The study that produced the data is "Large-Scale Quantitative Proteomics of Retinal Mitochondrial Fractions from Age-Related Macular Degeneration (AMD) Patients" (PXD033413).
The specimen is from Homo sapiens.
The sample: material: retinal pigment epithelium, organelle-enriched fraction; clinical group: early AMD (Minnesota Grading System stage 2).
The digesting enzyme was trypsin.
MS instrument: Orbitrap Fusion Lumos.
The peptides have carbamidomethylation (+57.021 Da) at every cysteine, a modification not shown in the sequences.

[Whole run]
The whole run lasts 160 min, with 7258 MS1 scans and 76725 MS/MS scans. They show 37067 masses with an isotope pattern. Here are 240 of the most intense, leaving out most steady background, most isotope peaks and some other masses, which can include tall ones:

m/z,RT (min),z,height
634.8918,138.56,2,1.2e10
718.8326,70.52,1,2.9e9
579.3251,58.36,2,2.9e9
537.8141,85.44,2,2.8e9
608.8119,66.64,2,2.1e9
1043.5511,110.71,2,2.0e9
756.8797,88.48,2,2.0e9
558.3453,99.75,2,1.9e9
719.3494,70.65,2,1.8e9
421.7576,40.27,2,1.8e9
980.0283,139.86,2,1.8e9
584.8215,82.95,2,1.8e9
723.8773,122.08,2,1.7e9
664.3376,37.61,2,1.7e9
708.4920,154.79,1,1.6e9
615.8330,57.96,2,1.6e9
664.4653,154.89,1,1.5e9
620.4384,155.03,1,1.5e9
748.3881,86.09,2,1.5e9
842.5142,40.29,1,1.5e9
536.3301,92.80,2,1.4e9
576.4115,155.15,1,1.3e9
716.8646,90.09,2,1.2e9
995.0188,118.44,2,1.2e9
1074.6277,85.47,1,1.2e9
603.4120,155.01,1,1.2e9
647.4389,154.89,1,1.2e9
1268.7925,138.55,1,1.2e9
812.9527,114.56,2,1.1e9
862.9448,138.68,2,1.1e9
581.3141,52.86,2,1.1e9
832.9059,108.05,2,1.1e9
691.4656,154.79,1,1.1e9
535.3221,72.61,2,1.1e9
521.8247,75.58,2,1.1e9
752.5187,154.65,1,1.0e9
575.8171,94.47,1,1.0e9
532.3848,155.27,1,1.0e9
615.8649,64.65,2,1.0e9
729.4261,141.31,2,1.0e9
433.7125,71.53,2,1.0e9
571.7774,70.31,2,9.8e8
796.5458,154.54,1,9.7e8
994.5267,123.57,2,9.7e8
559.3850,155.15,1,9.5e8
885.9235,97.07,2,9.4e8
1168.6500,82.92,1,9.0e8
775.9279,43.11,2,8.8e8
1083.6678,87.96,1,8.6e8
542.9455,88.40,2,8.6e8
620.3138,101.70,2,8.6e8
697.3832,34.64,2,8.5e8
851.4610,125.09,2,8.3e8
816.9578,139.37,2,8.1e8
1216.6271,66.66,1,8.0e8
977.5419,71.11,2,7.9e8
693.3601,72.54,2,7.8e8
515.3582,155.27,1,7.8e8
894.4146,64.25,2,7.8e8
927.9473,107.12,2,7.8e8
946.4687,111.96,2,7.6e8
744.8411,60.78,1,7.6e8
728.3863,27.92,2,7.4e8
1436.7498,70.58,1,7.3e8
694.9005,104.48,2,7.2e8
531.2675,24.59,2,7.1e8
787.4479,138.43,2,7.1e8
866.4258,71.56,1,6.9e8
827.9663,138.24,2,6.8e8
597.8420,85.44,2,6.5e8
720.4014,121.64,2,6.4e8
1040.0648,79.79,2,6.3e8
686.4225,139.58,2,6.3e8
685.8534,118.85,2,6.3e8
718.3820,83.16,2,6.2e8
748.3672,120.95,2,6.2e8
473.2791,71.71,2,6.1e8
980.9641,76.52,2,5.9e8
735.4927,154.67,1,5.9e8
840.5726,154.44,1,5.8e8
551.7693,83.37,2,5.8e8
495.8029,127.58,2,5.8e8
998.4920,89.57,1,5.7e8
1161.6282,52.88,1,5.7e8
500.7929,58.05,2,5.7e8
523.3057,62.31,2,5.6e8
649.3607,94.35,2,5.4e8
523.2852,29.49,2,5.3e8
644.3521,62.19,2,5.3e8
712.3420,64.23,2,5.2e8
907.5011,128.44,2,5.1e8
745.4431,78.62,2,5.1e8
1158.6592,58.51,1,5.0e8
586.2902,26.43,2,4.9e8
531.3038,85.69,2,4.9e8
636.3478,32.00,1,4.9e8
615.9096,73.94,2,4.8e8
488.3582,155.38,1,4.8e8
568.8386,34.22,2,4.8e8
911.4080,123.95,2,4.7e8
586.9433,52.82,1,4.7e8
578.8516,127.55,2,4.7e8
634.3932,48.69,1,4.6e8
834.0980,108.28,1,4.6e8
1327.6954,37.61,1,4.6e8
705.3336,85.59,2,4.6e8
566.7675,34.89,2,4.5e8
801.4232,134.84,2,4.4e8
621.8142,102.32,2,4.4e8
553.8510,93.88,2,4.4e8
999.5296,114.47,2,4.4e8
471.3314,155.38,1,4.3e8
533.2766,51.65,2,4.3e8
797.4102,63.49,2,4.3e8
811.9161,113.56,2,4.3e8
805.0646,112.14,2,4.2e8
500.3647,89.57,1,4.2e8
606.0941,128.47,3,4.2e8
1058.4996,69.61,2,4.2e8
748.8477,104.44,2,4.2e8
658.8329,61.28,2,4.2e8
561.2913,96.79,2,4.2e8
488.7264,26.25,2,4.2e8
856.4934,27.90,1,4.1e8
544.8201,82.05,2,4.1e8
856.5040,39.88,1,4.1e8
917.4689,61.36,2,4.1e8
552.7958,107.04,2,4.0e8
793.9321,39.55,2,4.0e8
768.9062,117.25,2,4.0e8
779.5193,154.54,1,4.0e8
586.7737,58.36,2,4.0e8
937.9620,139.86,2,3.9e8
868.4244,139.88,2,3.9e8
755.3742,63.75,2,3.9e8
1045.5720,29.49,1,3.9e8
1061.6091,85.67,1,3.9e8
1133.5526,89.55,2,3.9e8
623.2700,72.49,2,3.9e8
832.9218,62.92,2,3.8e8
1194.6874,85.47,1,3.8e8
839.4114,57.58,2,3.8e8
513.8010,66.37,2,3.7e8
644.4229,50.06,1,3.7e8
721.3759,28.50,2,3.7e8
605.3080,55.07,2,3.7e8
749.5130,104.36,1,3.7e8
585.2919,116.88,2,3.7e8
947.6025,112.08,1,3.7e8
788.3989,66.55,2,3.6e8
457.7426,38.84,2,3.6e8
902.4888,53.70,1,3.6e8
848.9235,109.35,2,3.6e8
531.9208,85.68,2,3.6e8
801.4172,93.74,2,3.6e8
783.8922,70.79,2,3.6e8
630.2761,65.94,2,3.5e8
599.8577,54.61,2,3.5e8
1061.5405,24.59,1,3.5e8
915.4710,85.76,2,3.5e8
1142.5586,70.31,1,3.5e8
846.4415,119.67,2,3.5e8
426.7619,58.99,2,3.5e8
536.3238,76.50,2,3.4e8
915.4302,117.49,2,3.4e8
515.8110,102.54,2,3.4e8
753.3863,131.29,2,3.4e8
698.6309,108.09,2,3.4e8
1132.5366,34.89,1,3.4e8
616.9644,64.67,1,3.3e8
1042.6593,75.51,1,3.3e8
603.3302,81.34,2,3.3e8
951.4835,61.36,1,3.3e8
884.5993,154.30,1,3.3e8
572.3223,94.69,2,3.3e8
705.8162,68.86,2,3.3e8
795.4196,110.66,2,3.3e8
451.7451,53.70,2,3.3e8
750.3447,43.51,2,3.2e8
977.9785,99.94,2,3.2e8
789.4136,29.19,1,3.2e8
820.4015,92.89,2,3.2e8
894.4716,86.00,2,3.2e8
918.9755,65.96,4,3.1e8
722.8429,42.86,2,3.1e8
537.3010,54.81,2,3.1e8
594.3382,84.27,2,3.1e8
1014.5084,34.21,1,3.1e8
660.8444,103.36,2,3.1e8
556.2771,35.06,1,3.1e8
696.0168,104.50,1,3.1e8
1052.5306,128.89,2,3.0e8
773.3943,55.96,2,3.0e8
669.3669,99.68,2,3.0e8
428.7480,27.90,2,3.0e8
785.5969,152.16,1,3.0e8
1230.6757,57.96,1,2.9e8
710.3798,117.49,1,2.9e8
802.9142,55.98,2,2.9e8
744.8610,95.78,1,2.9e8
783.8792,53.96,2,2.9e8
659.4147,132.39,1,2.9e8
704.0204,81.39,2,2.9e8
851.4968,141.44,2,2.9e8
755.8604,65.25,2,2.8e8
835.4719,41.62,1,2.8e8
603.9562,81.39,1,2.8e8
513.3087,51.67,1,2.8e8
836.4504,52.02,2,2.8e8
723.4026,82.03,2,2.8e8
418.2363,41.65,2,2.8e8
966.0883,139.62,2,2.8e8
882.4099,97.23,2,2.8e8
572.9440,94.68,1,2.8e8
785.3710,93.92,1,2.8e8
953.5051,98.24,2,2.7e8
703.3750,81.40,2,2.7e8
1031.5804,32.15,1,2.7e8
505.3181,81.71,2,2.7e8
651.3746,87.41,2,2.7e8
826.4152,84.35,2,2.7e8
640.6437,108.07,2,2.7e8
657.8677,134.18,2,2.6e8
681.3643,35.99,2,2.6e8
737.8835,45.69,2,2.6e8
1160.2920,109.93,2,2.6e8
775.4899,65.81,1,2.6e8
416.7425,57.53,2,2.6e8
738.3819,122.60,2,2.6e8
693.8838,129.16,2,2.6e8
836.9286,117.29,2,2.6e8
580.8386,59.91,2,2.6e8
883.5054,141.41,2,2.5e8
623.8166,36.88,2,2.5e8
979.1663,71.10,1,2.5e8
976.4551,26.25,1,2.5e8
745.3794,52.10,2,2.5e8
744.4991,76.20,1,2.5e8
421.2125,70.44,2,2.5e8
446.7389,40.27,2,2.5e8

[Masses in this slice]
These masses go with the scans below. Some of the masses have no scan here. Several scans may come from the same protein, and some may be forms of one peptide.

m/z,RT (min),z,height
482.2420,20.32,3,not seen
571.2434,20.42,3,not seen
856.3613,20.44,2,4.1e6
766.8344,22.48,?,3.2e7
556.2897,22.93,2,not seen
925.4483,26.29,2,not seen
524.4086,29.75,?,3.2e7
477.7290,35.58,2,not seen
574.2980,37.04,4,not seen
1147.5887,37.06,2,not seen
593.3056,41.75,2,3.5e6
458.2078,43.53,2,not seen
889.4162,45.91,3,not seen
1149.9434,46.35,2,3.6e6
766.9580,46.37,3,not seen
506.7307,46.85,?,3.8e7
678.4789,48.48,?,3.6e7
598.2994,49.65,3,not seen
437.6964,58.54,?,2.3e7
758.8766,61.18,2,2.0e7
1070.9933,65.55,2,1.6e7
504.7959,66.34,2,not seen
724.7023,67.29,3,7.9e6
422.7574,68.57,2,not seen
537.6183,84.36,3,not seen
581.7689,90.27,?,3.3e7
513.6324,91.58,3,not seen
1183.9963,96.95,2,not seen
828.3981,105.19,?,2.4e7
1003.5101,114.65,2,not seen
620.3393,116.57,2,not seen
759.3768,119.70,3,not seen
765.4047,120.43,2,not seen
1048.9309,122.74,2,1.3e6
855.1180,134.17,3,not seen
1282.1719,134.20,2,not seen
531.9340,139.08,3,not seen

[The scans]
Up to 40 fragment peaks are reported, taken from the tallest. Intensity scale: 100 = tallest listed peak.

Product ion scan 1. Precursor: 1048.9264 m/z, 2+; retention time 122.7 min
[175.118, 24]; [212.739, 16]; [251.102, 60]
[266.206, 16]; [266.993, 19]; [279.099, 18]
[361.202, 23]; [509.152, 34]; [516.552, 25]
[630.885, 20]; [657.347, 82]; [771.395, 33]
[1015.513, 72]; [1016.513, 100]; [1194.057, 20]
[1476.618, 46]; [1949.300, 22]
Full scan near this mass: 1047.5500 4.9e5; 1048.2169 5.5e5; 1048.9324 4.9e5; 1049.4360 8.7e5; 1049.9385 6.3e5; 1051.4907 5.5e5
Top candidate: DYDDIDDDDPFNPQAWR (0.90)
From: Protein tweety homolog 2 (TTYH2, Q9BSA4)
Marked peaks:
175.12	y1
251.10	a2
279.10	b2
361.20	y2
509.15	b4
657.35	y5
771.40	y6
1015.51	y8

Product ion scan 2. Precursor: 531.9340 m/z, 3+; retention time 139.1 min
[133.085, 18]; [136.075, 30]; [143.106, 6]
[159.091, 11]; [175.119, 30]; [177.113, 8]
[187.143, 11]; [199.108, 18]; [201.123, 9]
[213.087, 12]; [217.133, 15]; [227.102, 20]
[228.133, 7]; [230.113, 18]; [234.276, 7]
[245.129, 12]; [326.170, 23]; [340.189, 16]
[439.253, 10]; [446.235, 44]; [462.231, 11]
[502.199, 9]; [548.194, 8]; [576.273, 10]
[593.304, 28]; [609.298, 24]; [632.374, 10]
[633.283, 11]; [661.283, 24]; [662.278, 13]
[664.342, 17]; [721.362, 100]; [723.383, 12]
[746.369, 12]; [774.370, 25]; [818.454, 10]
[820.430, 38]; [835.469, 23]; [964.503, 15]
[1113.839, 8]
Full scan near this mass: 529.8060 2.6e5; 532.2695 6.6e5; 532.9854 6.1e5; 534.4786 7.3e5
Top candidate: N[Deamidated]GYPDLIVGAFGVDR (0.95)
From: Integrin alpha-V (ITGAV, P06756)
Marked peaks:
136.08	Y immonium
175.12	y1
213.09	internal PD
228.13	internal VGA
326.17	internal PDL
439.25	internal PDLI
446.24	y4
548.19	b5
576.27	y5-NH3
593.30	y5
633.28	a6
661.28	b6
664.34	y6
721.36	y7
746.37	a7
774.37	b7
820.43	y8

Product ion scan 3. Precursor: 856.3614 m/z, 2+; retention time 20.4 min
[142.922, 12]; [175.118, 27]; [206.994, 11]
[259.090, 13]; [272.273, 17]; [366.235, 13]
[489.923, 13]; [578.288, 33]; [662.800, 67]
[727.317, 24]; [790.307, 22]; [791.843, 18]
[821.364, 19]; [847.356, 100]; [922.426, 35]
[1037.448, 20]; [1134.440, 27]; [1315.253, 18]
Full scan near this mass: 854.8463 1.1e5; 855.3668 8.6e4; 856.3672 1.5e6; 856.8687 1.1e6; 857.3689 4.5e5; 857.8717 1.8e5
Top candidate: EEEMRDTNESTNTR (0.99)
From: Transmembrane emp24 domain-containing protein 10 (TMED10, P49755)
Marked peaks:
175.12	y1
259.09	b2
578.29	y5
662.80	y11 2+
727.32	y12 2+
790.31	b6
791.84	y13 2+
821.36	y7
847.36	precursor-H2O 2+
922.43	y8
1037.45	y9
1134.44	b9

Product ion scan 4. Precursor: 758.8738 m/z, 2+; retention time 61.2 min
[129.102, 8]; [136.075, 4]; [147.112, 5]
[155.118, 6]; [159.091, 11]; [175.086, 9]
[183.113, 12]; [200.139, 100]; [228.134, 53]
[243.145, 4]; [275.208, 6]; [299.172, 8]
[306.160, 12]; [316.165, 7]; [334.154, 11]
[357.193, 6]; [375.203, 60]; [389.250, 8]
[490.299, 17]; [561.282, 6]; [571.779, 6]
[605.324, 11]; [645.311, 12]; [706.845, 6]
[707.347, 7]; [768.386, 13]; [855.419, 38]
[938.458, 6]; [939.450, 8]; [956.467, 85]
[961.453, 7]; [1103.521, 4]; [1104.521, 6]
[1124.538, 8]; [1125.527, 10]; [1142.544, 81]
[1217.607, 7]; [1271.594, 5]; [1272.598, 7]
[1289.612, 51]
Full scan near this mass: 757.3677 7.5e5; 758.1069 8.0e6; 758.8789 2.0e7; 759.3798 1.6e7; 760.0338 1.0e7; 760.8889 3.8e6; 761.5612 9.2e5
Top candidate: NLFWTSYDTNKK (0.99)
From: Prolow-density lipoprotein receptor-related protein 1 (LRP1, Q07954)
Marked peaks:
129.10	y1-H2O
136.08	Y immonium
147.11	y1
159.09	W immonium
200.14	a2
228.13	b2
243.15	internal NK
275.21	y2
306.16	internal FW-CO
334.15	internal FW
357.19	b3-H2O
375.20	b3
389.25	y3
490.30	y4
561.28	b4
571.78	y9 2+
605.32	y5
645.31	y10 2+
768.39	y6
855.42	y7
938.46	y8-H2O
939.45	y8-NH3
956.47	y8
1124.54	y9-H2O
1125.53	y9-NH3
1142.54	y9
1271.59	y10-H2O
1272.60	y10-NH3
1289.61	y10

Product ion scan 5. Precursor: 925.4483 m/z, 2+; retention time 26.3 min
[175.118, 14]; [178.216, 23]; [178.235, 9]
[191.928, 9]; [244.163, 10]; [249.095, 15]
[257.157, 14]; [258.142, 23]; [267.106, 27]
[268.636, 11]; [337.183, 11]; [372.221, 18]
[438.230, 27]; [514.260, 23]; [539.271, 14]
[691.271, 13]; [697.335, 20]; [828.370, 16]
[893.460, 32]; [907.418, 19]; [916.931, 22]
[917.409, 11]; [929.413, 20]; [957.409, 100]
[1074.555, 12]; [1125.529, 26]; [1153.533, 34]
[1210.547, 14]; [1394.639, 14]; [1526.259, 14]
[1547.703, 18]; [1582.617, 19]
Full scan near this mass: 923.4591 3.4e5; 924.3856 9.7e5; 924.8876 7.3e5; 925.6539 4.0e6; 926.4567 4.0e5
Top candidate: LREDENAEPVGTTYQK (0.90)
From: Drebrin (DBN1, Q16643)
Marked peaks:
257.16	y2-H2O
258.14	y2-NH3
438.23	y3
514.26	b4
539.27	y4
697.34	y6
828.37	b7
893.46	y8
916.93	precursor-NH3 2+
929.41	a8
957.41	b8
1153.53	b10
1210.55	b11
1394.64	b13-H2O

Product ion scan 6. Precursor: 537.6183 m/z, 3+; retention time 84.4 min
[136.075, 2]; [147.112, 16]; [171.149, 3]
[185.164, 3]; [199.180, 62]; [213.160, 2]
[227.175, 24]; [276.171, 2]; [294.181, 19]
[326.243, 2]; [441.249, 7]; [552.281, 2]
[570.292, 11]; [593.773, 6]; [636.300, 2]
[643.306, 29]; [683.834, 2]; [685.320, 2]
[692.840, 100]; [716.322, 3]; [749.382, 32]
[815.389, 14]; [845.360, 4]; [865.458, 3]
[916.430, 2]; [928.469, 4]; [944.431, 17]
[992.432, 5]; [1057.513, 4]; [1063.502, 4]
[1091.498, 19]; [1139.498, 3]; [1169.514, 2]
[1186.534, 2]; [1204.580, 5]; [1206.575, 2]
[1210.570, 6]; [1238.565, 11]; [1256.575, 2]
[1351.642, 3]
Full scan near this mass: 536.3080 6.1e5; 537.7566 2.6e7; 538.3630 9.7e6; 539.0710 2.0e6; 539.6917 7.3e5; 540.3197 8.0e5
Top candidate: LLVVDRETDEFFK (0.99)
From: Na(+)/H(+) exchange regulatory cofactor NHE-RF1 (NHERF1, O14745)
Marked peaks:
147.11	y1
185.16	internal LV-CO
199.18	a2
213.16	internal LV
227.18	b2
276.17	y2-H2O
294.18	y2
326.24	b3
441.25	y3
552.28	y4-H2O
570.29	y4
593.77	y9 2+
643.31	y10 2+
683.83	y11-H2O 2+
685.32	y5
692.84	y11 2+
749.38	y12 2+
1169.51	y9-NH3
1186.53	y9

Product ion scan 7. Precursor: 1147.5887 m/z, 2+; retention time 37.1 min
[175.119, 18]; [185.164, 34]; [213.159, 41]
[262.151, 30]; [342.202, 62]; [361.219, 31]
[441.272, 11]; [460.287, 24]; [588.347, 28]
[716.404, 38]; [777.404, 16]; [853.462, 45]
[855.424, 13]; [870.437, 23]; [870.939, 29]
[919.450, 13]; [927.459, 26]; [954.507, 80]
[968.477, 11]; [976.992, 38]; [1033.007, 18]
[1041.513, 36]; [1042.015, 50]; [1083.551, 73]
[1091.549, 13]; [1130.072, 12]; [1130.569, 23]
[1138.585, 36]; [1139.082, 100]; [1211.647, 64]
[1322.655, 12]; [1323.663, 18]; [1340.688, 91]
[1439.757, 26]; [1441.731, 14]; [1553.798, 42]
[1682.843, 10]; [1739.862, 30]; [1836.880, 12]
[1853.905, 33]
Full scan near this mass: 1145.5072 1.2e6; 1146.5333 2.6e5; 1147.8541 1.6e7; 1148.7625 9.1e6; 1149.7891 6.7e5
Top candidate: LVEVNGENVEKETHQQVVSR (0.99)
From: Na(+)/H(+) exchange regulatory cofactor NHE-RF1 (NHERF1, O14745)
Marked peaks:
175.12	y1
185.16	a2
213.16	b2
262.15	y2
342.20	b3
361.22	y3
441.27	b4
460.29	y4
588.35	y5
716.40	y6
777.40	y13 2+
853.46	y7
855.42	b8
870.44	y15 2+
870.94	y15 2+ M+1
927.46	y16 2+
968.48	y17-NH3 2+
976.99	y17 2+
1033.01	y18-NH3 2+
1041.51	y18 2+
1042.02	y18 2+ M+1
1138.59	precursor-H2O 2+
1139.08	precursor-NH3 2+
1322.66	b12-H2O
1323.66	b12-H2O M+1
1439.76	y12
1553.80	y13
1682.84	y14
1739.86	y15
1836.88	y16-NH3
1853.91	y16

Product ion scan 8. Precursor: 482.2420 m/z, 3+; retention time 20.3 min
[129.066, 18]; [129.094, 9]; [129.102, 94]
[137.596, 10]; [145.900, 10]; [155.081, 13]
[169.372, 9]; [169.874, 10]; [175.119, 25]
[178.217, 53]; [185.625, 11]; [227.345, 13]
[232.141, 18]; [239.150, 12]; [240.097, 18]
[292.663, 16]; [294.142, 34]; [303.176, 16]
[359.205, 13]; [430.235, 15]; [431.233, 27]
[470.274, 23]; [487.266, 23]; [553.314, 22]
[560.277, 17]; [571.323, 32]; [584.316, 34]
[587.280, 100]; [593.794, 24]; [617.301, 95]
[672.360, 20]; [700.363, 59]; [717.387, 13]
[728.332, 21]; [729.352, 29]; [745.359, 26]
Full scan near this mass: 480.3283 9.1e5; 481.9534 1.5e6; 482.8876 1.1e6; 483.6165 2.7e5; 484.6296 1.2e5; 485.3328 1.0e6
Top candidate: LRAETEQGEQQR (0.99)
From: Plectin (PLEC, Q15149)
Marked peaks:
175.12	y1
303.18	y2
431.23	y3
470.27	b4
553.31	b5-H2O
560.28	y4
571.32	b5
617.30	y5
700.36	b6
728.33	y6-NH3
745.36	y6

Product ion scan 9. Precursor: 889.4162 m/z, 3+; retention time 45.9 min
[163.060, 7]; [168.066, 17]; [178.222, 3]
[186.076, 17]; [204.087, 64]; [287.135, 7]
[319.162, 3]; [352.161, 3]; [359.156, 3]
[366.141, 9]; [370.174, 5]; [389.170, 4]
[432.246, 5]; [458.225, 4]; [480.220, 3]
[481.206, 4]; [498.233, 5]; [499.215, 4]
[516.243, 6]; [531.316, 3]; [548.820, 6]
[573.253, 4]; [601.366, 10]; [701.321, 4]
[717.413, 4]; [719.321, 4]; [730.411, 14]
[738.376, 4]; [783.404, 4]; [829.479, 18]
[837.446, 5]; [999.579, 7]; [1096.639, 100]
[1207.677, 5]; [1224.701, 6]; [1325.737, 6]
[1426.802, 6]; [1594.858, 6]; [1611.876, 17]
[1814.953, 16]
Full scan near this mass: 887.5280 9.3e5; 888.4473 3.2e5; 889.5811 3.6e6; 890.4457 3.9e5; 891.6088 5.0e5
Top candidate: AN[Glycan:HexNAc2Hex4]TTQPGIVEGGQVLK (0.90)
From: Integrin alpha-V (ITGAV, P06756)
Marked peaks:
168.07	HexNAc-2H2O
186.08	HexNAc-H2O
204.09	HexNAc
287.14	b3
366.14	HexHexNAc
370.17	b4-H2O
498.23	b5-H2O
499.22	b5-NH3
516.24	b5
548.82	y11 2+
601.37	y6
730.41	y7
783.40	b8
829.48	y8
999.58	y10
1096.64	y11
1207.68	y12-NH3
1224.70	y12
1325.74	y13
1426.80	y14
1611.88	Y0
1814.95	Y1

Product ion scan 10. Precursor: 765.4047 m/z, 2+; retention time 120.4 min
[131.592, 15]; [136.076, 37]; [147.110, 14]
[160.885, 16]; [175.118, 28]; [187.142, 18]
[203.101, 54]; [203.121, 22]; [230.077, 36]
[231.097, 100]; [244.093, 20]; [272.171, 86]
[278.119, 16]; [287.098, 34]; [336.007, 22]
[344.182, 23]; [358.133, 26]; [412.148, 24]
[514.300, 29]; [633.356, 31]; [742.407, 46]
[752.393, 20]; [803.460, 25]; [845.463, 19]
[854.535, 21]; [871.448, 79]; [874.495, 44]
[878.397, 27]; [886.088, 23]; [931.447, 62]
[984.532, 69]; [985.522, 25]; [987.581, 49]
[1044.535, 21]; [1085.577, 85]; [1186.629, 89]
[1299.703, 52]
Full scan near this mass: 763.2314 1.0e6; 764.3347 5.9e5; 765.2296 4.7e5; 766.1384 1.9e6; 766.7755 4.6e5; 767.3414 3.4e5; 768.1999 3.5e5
Top candidate: TELTTLEEVLEPR (0.99)
From: Protein tweety homolog 1 (TTYH1, Q9H313)
Marked peaks:
175.12	y1
203.10	a2
231.10	b2
272.17	y2
344.18	b3
514.30	y4
742.41	y6
871.45	y7
984.53	y8
1085.58	y9
1186.63	y10
1299.70	y11

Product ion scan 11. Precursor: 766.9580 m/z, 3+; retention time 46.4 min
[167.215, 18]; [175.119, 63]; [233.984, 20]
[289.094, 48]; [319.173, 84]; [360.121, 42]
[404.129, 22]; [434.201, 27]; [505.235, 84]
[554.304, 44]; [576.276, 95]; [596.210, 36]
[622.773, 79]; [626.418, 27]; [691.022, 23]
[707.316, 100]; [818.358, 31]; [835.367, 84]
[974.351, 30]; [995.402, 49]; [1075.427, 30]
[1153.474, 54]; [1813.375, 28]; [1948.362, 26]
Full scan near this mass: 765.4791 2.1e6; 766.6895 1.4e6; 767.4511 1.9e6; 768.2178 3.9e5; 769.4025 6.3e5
Top candidate: QCSGYCENFGTCQMAADGSR (0.99)
From: Prolow-density lipoprotein receptor-related protein 1 (LRP1, Q07954)
Marked peaks:
175.12	y1
289.09	b2
319.17	y3
434.20	y4
505.24	y5
576.28	y6
596.21	b5
707.32	y7
818.36	y8-NH3
835.37	y8
995.40	y9
1153.47	y11

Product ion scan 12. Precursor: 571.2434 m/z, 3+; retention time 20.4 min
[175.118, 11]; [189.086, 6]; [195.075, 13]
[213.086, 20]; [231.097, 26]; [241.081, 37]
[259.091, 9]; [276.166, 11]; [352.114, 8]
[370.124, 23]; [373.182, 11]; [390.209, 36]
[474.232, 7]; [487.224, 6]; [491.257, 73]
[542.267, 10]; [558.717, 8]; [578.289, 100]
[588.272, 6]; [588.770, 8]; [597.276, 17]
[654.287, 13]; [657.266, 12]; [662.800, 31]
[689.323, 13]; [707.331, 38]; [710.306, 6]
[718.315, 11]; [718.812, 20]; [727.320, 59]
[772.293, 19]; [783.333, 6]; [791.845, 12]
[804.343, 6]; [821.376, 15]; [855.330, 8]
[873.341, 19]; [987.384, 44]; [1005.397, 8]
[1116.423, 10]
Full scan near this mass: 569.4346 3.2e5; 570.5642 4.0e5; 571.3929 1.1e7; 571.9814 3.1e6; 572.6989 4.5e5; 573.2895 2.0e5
The same neutral mass as scan 3, at another charge and at about the same time. The peaks in common include that scan's b2, y1, y5, y7, y11 2+, y12 2+ and y13 2+.
Top candidate: EEEMRDTNESTNTR (0.99)
From: Transmembrane emp24 domain-containing protein 10 (TMED10, P49755)
Marked peaks:
175.12	y1
189.09	internal ST
231.10	a2
241.08	b2-H2O
259.09	b2
276.17	y2
370.12	b3-H2O
373.18	y3-NH3
390.21	y3
474.23	y4-NH3
487.22	internal RDTN
491.26	y4
558.72	b9-H2O 2+
578.29	y5
588.27	y10-H2O 2+
588.77	y10-NH3 2+
597.28	y10 2+
654.29	y11-NH3 2+
657.27	b5-H2O
662.80	y11 2+
689.32	y6-H2O
707.33	y6
718.32	y12-H2O 2+
718.81	y12-NH3 2+
727.32	y12 2+
772.29	b6-H2O
783.33	y13-NH3 2+
791.85	y13 2+
804.34	y7-NH3
821.38	y7
873.34	b7-H2O
987.38	b8-H2O
1005.40	b8
1116.42	b9-H2O

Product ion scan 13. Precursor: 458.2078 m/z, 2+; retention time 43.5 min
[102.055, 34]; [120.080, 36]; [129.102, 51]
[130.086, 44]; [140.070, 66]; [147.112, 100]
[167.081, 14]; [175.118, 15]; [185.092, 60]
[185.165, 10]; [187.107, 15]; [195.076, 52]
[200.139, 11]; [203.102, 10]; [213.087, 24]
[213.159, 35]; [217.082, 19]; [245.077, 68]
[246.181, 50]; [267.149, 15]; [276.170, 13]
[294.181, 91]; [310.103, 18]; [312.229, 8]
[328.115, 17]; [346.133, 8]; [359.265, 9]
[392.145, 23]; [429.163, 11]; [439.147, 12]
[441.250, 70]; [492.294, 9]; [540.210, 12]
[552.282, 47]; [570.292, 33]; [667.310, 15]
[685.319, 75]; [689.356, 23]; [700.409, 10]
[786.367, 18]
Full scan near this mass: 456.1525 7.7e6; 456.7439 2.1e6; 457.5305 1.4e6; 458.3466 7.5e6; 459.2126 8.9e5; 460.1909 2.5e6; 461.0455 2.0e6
Relative to scan 6, the neutral mass is about 695.43 Da lighter. The peaks in common include scan 6's y1, y2, y3, y4 and y5.
Top candidate: ETDEFFK (0.99)
From: Na(+)/H(+) exchange regulatory cofactor NHE-RF1 (NHERF1, O14745)
Marked peaks:
102.06	a1
120.08	F immonium
129.10	y1-H2O
130.09	y1-NH3
147.11	y1
203.10	a2
213.09	b2-H2O
217.08	internal TD
245.08	internal DE
276.17	y2-H2O
294.18	y2
328.12	b3-H2O
392.15	internal DEF
441.25	y3
552.28	y4-H2O
570.29	y4
667.31	y5-H2O
685.32	y5
786.37	y6

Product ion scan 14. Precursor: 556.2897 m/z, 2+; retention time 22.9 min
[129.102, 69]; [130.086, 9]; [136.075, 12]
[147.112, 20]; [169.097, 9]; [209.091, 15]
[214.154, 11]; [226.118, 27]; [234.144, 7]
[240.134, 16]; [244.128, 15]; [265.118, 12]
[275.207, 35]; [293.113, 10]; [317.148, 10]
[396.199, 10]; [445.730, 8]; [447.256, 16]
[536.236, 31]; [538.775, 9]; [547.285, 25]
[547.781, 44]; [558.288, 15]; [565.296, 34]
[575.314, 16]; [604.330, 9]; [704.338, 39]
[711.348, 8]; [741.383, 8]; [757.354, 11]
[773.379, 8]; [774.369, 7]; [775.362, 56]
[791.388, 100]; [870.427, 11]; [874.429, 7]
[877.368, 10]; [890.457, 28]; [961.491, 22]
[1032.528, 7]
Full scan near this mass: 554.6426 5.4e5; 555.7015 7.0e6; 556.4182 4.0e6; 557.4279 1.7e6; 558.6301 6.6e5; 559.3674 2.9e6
Top candidate: QIEHTLNEK (0.99)
From: cAMP-dependent protein kinase catalytic subunit alpha (PRKACA, P17612) (or a close relative)
Marked peaks:
129.10	y1-H2O
130.09	y1-NH3
147.11	y1
214.15	a2
547.29	precursor-H2O 2+
547.78	precursor-NH3 2+
604.33	y5
741.38	y6
870.43	y7
Probable second peptide in the scan: DKYEPAAVSEQGDKK, charge 3, m/z 555.61; its peaks: b2 244.13, y2 275.21, y4 447.26, b4 536.24, y5 575.31, b7 775.36, y7 791.39, b8 874.43, y8 890.46, y9 961.49, y10 1032.53

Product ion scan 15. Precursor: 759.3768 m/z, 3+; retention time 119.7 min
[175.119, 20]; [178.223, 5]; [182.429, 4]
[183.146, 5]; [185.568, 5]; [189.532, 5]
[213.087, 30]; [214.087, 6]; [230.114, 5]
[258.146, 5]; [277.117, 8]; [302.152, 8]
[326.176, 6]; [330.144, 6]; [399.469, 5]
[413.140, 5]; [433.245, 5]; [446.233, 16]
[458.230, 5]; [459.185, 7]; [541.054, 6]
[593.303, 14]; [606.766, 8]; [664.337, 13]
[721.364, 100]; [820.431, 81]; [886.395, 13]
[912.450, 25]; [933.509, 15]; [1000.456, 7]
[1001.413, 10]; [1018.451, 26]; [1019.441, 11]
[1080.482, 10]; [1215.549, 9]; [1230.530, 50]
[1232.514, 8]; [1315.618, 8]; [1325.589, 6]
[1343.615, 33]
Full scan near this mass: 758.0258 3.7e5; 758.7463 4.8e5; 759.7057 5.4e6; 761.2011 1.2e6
Compared with scan 2, this peptide measures about 682.33 Da heavier. Shared peaks include that scan's y1, y4, y5, y6, y7 and y8. Shifted by that mass: scan 2's b5 to 1230.53 (b12 here), b6 to 1343.62 (b13 here).
Top candidate: GATDIDKN[Ammonia-loss]GYPDLIVGAFGVDR (0.70); else something unlisted (0.30)
From: Integrin alpha-V (ITGAV, P06756), if the peptide is right
Marked peaks:
175.12	y1
213.09	internal PD
230.11	b3
446.23	y4
458.23	b5
593.30	y5
606.77	b12-H2O 2+
664.34	y6
721.36	y7
820.43	y8
933.51	y9
1001.41	b10-NH3
1018.45	b10
1230.53	b12
1315.62	a13
1325.59	b13-H2O
1343.62	b13

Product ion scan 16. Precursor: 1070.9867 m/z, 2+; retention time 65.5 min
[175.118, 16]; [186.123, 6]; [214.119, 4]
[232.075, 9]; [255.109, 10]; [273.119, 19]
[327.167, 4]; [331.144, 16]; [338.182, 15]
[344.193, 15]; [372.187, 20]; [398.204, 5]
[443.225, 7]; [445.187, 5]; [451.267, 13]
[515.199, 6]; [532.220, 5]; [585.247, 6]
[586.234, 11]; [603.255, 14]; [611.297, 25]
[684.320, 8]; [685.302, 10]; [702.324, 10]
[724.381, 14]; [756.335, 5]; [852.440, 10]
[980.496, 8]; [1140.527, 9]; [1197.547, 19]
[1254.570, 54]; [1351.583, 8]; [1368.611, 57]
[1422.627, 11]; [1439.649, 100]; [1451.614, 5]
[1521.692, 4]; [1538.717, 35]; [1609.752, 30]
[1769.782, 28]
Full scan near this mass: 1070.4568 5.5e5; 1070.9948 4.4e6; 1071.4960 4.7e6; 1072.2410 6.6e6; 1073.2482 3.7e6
Top candidate: GTNVCAVANGGCQQLCLYR (0.99)
From: Prolow-density lipoprotein receptor-related protein 1 (LRP1, Q07954)
Marked peaks:
175.12	y1
186.12	internal NV-CO
214.12	internal NV
232.08	internal CA
255.11	b3-H2O
273.12	b3
331.14	internal VCA
338.18	y2
344.19	a4
372.19	b4
445.19	internal NVCA
451.27	y3
532.22	b5
585.25	b6-H2O
586.23	b6-NH3
603.26	b6
611.30	y4
685.30	b7-NH3
702.32	b7
724.38	y5
756.34	b8-NH3
852.44	y6
980.50	y7
1140.53	y8
1197.55	y9
1254.57	y10
1351.58	y11-NH3
1368.61	y11
1422.63	y12-NH3
1439.65	y12
1521.69	y13-NH3
1538.72	y13
1609.75	y14
1769.78	y15

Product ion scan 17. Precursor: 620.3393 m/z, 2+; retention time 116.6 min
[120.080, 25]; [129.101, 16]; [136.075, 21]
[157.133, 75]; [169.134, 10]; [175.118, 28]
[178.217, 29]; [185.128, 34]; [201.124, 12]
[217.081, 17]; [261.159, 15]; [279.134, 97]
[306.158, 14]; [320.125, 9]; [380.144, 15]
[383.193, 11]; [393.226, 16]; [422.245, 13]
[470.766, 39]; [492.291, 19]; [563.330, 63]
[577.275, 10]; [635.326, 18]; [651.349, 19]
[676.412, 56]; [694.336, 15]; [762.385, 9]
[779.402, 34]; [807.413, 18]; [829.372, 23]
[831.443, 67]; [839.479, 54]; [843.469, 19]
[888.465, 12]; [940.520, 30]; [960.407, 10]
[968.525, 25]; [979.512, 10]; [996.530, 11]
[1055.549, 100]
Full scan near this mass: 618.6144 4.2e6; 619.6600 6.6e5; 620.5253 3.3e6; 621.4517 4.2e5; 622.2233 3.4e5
Top candidate: ALSEYLAVFAR (0.99)
From: Endoplasmic reticulum protein SC65 (P3H4, Q92791)
Marked peaks:
120.08	F immonium
136.08	Y immonium
157.13	a2
175.12	y1
185.13	b2
201.12	internal LS
217.08	internal SE
380.14	internal SEY
383.19	b4-H2O
393.23	y3
492.29	y4
563.33	y5
676.41	y6
839.48	y7
968.53	y8
1055.55	y9

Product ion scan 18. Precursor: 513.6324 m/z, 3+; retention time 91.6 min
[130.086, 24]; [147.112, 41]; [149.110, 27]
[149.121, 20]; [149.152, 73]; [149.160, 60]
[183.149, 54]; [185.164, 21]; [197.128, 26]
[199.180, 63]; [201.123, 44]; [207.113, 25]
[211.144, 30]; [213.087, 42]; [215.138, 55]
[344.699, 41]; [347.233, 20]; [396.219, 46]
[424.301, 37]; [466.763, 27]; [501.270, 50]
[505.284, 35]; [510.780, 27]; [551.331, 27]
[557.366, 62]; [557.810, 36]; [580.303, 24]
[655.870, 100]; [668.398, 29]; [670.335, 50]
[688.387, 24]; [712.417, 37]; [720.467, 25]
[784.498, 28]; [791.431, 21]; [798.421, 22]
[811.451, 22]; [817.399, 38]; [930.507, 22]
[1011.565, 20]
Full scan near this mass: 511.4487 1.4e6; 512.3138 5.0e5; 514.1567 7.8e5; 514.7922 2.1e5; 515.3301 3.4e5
Top candidate: RPPLSHMISLFIK (0.90)
From: Transmembrane protein 94 (TMEM94, Q12767)
Marked peaks:
130.09	y1-NH3
147.11	y1
344.70	b6 2+
466.76	b8 2+
501.27	b9-H2O 2+
551.33	b5
557.81	b10-H2O 2+
688.39	b6
720.47	y6

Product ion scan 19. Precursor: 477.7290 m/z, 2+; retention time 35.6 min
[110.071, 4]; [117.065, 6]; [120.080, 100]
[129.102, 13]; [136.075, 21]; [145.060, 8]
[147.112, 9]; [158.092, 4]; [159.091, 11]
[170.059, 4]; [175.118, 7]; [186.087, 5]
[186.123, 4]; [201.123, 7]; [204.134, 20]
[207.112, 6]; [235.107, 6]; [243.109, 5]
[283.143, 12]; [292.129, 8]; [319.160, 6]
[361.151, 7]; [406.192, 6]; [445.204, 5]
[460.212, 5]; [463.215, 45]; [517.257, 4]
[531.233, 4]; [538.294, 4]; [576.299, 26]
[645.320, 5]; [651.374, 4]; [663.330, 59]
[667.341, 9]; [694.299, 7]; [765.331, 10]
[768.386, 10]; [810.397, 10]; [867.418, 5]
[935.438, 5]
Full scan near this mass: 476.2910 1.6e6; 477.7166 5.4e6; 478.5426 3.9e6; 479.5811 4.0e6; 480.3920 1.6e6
Top candidate: SGFSLGSDGK (0.99)
From: Prolow-density lipoprotein receptor-related protein 1 (LRP1, Q07954)
Marked peaks:
117.07	a2
120.08	F immonium
129.10	y1-H2O
145.06	b2
147.11	y1
186.12	y2-H2O
201.12	internal SL
204.13	y2
207.11	internal FS-CO
235.11	internal FS
292.13	b3
319.16	y3
361.15	b4-H2O
406.19	y4
445.20	y5-H2O
463.22	y5
576.30	y6
645.32	y7-H2O
663.33	y7
810.40	y8
867.42	y9

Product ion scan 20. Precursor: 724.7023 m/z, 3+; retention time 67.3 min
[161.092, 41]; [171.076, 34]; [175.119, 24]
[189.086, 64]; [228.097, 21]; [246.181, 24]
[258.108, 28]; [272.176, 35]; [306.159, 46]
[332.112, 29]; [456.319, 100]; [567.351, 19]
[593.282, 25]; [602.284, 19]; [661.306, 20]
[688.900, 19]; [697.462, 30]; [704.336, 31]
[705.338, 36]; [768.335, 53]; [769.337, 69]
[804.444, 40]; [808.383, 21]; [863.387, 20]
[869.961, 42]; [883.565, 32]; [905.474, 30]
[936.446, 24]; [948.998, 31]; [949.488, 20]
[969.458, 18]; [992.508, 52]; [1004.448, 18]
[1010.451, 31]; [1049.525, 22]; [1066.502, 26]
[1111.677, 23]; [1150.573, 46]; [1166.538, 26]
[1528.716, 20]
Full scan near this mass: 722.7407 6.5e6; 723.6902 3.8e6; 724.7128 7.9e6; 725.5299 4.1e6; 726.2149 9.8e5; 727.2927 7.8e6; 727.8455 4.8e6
Top candidate: STSSAMSGSHQDLSVIQPIVK (0.99)
From: Rab-3A-interacting protein (RAB3IP, Q96QF0)
Marked peaks:
161.09	a2
171.08	b2-H2O
189.09	b2
246.18	y2
258.11	b3-H2O
456.32	y4
567.35	y5-NH3
688.90	y12 2+
697.46	y6
804.44	y15 2+
869.96	y16 2+
883.57	y8
905.47	y17 2+
949.00	y18 2+
992.51	y19 2+
1111.68	y10
Probable second peptide in the scan: WLTIQSGEQPYK, charge 2, m/z 725.37; its peaks: y7 808.38, y8 936.45, y9 1049.53, y10 1150.57

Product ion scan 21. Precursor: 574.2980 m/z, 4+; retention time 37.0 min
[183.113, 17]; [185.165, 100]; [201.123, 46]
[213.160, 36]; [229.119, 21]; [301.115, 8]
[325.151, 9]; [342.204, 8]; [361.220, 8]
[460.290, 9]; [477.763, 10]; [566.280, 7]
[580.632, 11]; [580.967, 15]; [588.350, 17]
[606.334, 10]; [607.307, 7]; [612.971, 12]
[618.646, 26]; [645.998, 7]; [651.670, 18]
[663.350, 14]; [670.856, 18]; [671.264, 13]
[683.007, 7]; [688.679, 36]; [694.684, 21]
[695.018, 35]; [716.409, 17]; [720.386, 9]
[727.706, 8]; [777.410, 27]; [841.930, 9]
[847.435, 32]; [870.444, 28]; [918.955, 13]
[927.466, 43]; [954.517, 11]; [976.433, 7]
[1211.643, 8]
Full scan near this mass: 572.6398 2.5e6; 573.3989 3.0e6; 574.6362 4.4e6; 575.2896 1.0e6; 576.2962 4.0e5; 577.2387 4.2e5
Same neutral mass as scan 7, in a different charge state and at about the same time. The peaks in common include scan 7's b3, y3, y4, y5, y6, y13 2+, y15 2+ and y16 2+.
Top candidate: LVEVNGENVEKETHQQVVSR (0.99)
From: Na(+)/H(+) exchange regulatory cofactor NHE-RF1 (NHERF1, O14745)
Marked peaks:
185.17	a2
201.12	internal VE-CO
213.16	b2
229.12	internal VE
301.12	internal NGE
342.20	b3
361.22	y3
460.29	y4
477.76	y8 2+
580.63	y15 3+
580.97	y15 3+ M+1
588.35	y5
606.33	y10 2+
618.65	y16 3+
651.67	y17 3+
670.86	y11 2+
694.68	y18 3+
695.02	y18 3+ M+1
716.41	y6
720.39	y12 2+
727.71	y19 3+
777.41	y13 2+
841.93	y14 2+
870.44	y15 2+
918.96	y16-NH3 2+
927.47	y16 2+
954.52	y8
1211.64	b11

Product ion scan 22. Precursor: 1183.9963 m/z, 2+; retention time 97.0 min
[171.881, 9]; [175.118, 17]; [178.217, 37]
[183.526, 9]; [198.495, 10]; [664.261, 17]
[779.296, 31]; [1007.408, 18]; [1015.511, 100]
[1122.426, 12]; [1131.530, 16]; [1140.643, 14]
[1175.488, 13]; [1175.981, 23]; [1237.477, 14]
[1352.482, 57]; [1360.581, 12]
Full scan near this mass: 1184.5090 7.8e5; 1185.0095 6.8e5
Compared with scan 1, this peptide measures about 270.14 Da heavier. Shared peaks include that scan's y1 and y8. Moved by the same mass: scan 1's b4 to 779.30 (b6 here).
Top candidate: NRDYDDIDDDDPFNPQAWR (0.90)
From: Protein tweety homolog 2 (TTYH2, Q9BSA4)
Marked peaks:
175.12	y1
664.26	b5
779.30	b6
1007.41	b8
1015.51	y8
1122.43	b9
1175.49	precursor-NH3 2+
1175.98	precursor-NH3 2+ M+1
1237.48	b10
1352.48	b11
1360.58	y11

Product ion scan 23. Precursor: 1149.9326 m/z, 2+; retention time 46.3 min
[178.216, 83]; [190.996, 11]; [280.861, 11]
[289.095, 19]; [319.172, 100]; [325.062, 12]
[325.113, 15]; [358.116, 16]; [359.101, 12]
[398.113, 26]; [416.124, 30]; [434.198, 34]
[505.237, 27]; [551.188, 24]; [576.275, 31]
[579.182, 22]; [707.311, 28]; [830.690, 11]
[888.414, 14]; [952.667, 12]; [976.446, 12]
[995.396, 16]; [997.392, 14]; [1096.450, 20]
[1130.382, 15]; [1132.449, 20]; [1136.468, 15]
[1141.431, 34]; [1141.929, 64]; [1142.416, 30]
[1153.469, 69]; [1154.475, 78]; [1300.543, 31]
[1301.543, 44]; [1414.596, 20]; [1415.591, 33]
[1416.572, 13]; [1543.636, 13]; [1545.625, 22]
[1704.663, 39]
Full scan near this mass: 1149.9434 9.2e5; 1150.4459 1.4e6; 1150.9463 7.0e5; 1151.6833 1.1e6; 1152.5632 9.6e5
Same neutral mass as scan 11, at another charge and at about the same time. Recurring here: that scan's b2, y3, y4, y5, y6, y7, y9 and y11.
Top candidate: QCSGYCENFGTCQMAADGSR (0.99)
From: Prolow-density lipoprotein receptor-related protein 1 (LRP1, Q07954)
Marked peaks:
289.10	b2
319.17	y3
358.12	b3-H2O
359.10	b3-NH3
416.12	b4-NH3
434.20	y4
505.24	y5
551.19	internal CENF
576.28	y6
579.18	b5-NH3
707.31	y7
995.40	y9
997.39	y18-NH3 2+
1096.45	y10
1141.43	precursor-NH3 2+
1141.93	precursor-NH3 2+ M+1
1153.47	y11
1154.48	y11 M+1
1300.54	y12
1301.54	y12 M+1
1414.60	y13
1415.59	y13 M+1
1543.64	y14

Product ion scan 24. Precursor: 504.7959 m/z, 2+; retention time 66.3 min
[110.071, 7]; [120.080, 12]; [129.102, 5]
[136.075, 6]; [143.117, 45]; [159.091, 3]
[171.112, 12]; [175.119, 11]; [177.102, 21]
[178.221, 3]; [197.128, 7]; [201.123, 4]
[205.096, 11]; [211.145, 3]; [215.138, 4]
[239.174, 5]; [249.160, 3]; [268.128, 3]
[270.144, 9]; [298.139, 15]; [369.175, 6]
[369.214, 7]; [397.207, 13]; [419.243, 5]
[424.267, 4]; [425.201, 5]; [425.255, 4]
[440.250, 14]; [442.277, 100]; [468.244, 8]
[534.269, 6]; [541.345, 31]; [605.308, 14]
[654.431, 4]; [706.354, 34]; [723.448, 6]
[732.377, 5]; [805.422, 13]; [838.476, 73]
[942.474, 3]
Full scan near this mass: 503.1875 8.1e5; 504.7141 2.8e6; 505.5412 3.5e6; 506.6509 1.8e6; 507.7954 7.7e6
Top candidate: AVDS[Dehydrated]LVPIGR (0.55); else AVD[Dehydrated]SLVPIGR (0.30)
From: ATP synthase F(1) complex subunit alpha, mitochondrial (ATP5F1A, P25705)
Marked peaks (top candidate):
143.12	a2
171.11	b2
175.12	y1
197.13	internal VP
211.15	internal PI
268.13	b3-H2O
298.14	internal DS[Dehydrated]L
397.21	internal VDS[Dehydrated]L
424.27	y4-H2O
425.26	y4-NH3
440.25	a5
442.28	y4
468.24	b5
541.35	y5
654.43	y6
723.45	y7
838.48	y8

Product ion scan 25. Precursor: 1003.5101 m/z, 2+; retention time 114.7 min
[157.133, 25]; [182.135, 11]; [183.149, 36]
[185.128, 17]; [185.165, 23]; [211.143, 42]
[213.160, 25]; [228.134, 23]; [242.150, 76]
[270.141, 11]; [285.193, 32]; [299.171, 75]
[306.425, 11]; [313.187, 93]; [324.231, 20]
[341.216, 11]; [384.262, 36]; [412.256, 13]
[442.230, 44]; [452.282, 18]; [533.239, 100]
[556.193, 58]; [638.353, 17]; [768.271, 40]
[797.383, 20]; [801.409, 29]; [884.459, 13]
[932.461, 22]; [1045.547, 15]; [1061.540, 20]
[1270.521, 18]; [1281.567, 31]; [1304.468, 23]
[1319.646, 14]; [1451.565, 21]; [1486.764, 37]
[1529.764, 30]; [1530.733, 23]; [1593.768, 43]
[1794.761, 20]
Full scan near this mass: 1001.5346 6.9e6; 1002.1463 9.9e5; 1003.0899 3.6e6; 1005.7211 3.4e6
Top candidate: no confident match

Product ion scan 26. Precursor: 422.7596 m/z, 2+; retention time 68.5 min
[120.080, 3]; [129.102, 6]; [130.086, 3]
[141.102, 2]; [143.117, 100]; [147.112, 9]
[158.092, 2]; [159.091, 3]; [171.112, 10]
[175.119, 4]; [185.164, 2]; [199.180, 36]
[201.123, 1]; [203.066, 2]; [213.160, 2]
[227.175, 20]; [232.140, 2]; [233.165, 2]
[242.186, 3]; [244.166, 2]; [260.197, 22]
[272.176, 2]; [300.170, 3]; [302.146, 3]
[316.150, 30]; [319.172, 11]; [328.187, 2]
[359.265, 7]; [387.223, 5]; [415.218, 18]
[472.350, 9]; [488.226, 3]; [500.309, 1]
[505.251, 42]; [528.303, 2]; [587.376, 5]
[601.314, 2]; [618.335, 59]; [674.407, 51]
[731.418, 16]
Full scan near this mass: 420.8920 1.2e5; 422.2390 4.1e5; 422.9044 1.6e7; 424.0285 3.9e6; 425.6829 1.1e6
Top candidate: GISDLVLK (0.99)
From: ATP-binding cassette sub-family D member 3 (ABCD3, P28288)
Marked peaks:
129.10	y1-H2O
130.09	y1-NH3
143.12	a2
147.11	y1
171.11	b2
185.16	internal LV-CO
201.12	internal IS
203.07	internal SD
213.16	internal LV
242.19	y2-H2O
260.20	y2
316.15	internal ISD
328.19	internal DLV
359.27	y3
415.22	internal SDLV
472.35	y4
587.38	y5
674.41	y6

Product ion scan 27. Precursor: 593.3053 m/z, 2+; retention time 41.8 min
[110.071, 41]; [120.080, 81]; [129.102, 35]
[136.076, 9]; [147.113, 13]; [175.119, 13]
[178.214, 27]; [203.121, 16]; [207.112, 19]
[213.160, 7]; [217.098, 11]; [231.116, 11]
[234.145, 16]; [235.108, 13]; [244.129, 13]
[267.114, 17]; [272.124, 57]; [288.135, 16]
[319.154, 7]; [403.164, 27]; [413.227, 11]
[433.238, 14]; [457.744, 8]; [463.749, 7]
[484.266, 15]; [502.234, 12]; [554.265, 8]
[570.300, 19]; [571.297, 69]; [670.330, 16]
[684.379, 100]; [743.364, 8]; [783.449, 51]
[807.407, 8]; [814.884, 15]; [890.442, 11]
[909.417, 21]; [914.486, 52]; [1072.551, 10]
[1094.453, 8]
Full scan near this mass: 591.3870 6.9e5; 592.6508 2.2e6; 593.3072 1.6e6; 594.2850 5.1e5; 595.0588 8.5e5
Top candidate: DGVMVLSATHR (0.99)
From: 5'-AMP-activated protein kinase subunit beta-1 (PRKAB1, Q9Y478)
Marked peaks:
110.07	H immonium
175.12	y1
203.12	internal VM-CO
213.16	internal VL
231.12	internal VM
244.13	a3
272.12	b3
403.16	b4
413.23	y3
457.74	y8 2+
484.27	y4
502.23	b5
554.27	y5-NH3
571.30	y5
684.38	y6
783.45	y7
914.49	y8

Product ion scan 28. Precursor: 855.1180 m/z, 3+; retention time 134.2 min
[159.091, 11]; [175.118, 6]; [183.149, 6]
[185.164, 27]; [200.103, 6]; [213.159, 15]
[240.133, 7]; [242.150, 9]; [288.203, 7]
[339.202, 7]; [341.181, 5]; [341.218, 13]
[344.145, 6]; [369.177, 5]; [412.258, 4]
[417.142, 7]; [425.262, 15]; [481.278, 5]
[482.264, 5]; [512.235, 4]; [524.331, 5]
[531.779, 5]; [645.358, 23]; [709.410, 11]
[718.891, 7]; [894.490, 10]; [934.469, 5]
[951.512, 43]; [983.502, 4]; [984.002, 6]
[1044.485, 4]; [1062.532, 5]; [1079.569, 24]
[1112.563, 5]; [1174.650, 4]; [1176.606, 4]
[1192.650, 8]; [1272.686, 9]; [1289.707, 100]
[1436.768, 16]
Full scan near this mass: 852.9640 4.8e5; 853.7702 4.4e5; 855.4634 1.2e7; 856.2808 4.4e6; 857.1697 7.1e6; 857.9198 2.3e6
Top candidate: VLQASVLDDWFPLQGGQGQVHLR (0.99)
From: Extended synaptotagmin-1 (ESYT1, Q9BSJ8)
Marked peaks:
159.09	W immonium
175.12	y1
185.16	a2
200.10	internal QA
213.16	b2
242.15	internal LQ
288.20	y2
339.20	internal PLQ
341.22	b3
344.15	internal LDD
412.26	b4
417.14	internal DDW
425.26	y3
481.28	b5-H2O
482.26	b5-NH3
524.33	y4
531.78	y10-NH3 2+
645.36	y12 2+
709.41	y6
718.89	y13 2+
894.49	y8
951.51	y9
983.50	y17 2+
984.00	y17 2+ M+1
1079.57	y10
1192.65	y11
1272.69	y12-NH3
1289.71	y12
1436.77	y13

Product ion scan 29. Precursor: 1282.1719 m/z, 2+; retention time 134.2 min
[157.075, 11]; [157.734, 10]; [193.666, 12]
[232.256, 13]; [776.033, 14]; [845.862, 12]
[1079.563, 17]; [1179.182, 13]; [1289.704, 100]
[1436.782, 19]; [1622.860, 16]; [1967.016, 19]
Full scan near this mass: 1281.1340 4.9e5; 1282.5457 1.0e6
The same neutral mass as scan 28, in a different charge state and at about the same time. Shared peaks include that scan's y10, y12 and y13.
Top candidate: VLQASVLDDWFPLQGGQGQVHLR (0.60); else something unlisted (0.40)
From: Extended synaptotagmin-1 (ESYT1, Q9BSJ8), if the peptide is right
Marked peaks:
1079.56	y10
1289.70	y12
1436.78	y13
1622.86	y14

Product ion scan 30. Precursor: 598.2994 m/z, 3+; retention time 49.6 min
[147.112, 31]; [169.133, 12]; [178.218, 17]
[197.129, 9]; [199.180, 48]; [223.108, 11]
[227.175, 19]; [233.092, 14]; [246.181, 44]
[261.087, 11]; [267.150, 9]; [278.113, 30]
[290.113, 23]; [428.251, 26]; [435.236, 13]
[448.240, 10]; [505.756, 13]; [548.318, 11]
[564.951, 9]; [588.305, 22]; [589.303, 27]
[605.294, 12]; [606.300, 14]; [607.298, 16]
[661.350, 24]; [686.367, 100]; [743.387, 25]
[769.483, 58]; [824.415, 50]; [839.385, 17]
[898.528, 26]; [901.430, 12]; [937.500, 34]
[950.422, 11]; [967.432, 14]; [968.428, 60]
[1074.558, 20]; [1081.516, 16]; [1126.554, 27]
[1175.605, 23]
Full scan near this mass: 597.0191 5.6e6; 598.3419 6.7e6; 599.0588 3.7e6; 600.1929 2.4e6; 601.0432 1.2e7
Top candidate: GSYNPVTHIYTAQDVK (0.99)
From: Beta-hexosaminidase subunit alpha (HEXA, P06865)
Marked peaks:
147.11	y1
169.13	internal PV-CO
197.13	internal PV
246.18	y2
278.11	internal YN
290.11	b3-H2O
435.24	internal PVTH
548.32	internal PVTHI
588.31	y10 2+
661.35	y6
686.37	y12 2+
743.39	y13 2+
824.42	y7
937.50	y8
1074.56	y9
1175.61	y10

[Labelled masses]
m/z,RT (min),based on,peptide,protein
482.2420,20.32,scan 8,LRAETEQGEQQR,PLEC
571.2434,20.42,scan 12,EEEMRDTNESTNTR,TMED10
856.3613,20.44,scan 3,EEEMRDTNESTNTR,TMED10
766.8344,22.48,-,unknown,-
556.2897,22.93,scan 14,QIEHTLNEK,PRKACA (or a close relative)
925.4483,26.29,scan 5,LREDENAEPVGTTYQK,DBN1
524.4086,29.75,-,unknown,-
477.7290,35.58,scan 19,SGFSLGSDGK,LRP1
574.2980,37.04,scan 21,LVEVNGENVEKETHQQVVSR,NHERF1
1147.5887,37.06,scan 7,LVEVNGENVEKETHQQVVSR,NHERF1
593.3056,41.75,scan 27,DGVMVLSATHR,PRKAB1
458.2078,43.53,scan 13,ETDEFFK,NHERF1
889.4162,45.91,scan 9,AN[Glycan:HexNAc2Hex4]TTQPGIVEGGQVLK,ITGAV
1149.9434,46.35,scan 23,QCSGYCENFGTCQMAADGSR,LRP1
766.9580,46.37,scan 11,QCSGYCENFGTCQMAADGSR,LRP1
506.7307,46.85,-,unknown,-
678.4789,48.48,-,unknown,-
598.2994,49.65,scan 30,GSYNPVTHIYTAQDVK,HEXA
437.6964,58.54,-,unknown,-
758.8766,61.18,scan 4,NLFWTSYDTNKK,LRP1
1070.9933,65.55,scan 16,GTNVCAVANGGCQQLCLYR,LRP1
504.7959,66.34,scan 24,AVDS[Dehydrated]LVPIGR (site uncertain),ATP5F1A
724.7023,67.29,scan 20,STSSAMSGSHQDLSVIQPIVK,RAB3IP
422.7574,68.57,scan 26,GISDLVLK,ABCD3
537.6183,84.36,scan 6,LLVVDRETDEFFK,NHERF1
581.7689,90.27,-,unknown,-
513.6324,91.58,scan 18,RPPLSHMISLFIK,TMEM94
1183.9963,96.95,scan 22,NRDYDDIDDDDPFNPQAWR,TTYH2
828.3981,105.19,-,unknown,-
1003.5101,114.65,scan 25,unknown,-
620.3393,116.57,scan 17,ALSEYLAVFAR,P3H4
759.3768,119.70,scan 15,GATDIDKN[Ammonia-loss]GYPDLIVGAFGVDR (uncertain),"ITGAV, if the peptide is right"
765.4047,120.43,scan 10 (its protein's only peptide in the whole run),TELTTLEEVLEPR,TTYH1 (rests on one peptide)
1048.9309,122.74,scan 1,DYDDIDDDDPFNPQAWR,TTYH2
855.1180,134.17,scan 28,VLQASVLDDWFPLQGGQGQVHLR,ESYT1
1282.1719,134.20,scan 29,VLQASVLDDWFPLQGGQGQVHLR (uncertain),"ESYT1, if the peptide is right"
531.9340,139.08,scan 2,N[Deamidated]GYPDLIVGAFGVDR,ITGAV

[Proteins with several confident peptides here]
- Scans 1 and 22: 2 peptides of Protein tweety homolog 2 (TTYH2, Q9BSA4). These scans cover residues 421-439 of its 534 residues.
- Scans 2 and 9: 2 peptides of Integrin alpha-V (ITGAV, P06756). These scans cover residues 73-88 and 447-461 of its 1048 residues. Scan 15 may belong here too.
- Scans 4, 11, 16, 19 and 23: 4 peptides of Prolow-density lipoprotein receptor-related protein 1 (LRP1, Q07954). These scans cover residues 508-517, 1671-1682, 2155-2173 and 4307-4326 of its 4544 residues.
- Scans 6, 7, 13 and 21: 3 peptides of Na(+)/H(+) exchange regulatory cofactor NHE-RF1 (NHERF1, O14745). These scans cover residues 59-78 and 228-240 of its 358 residues.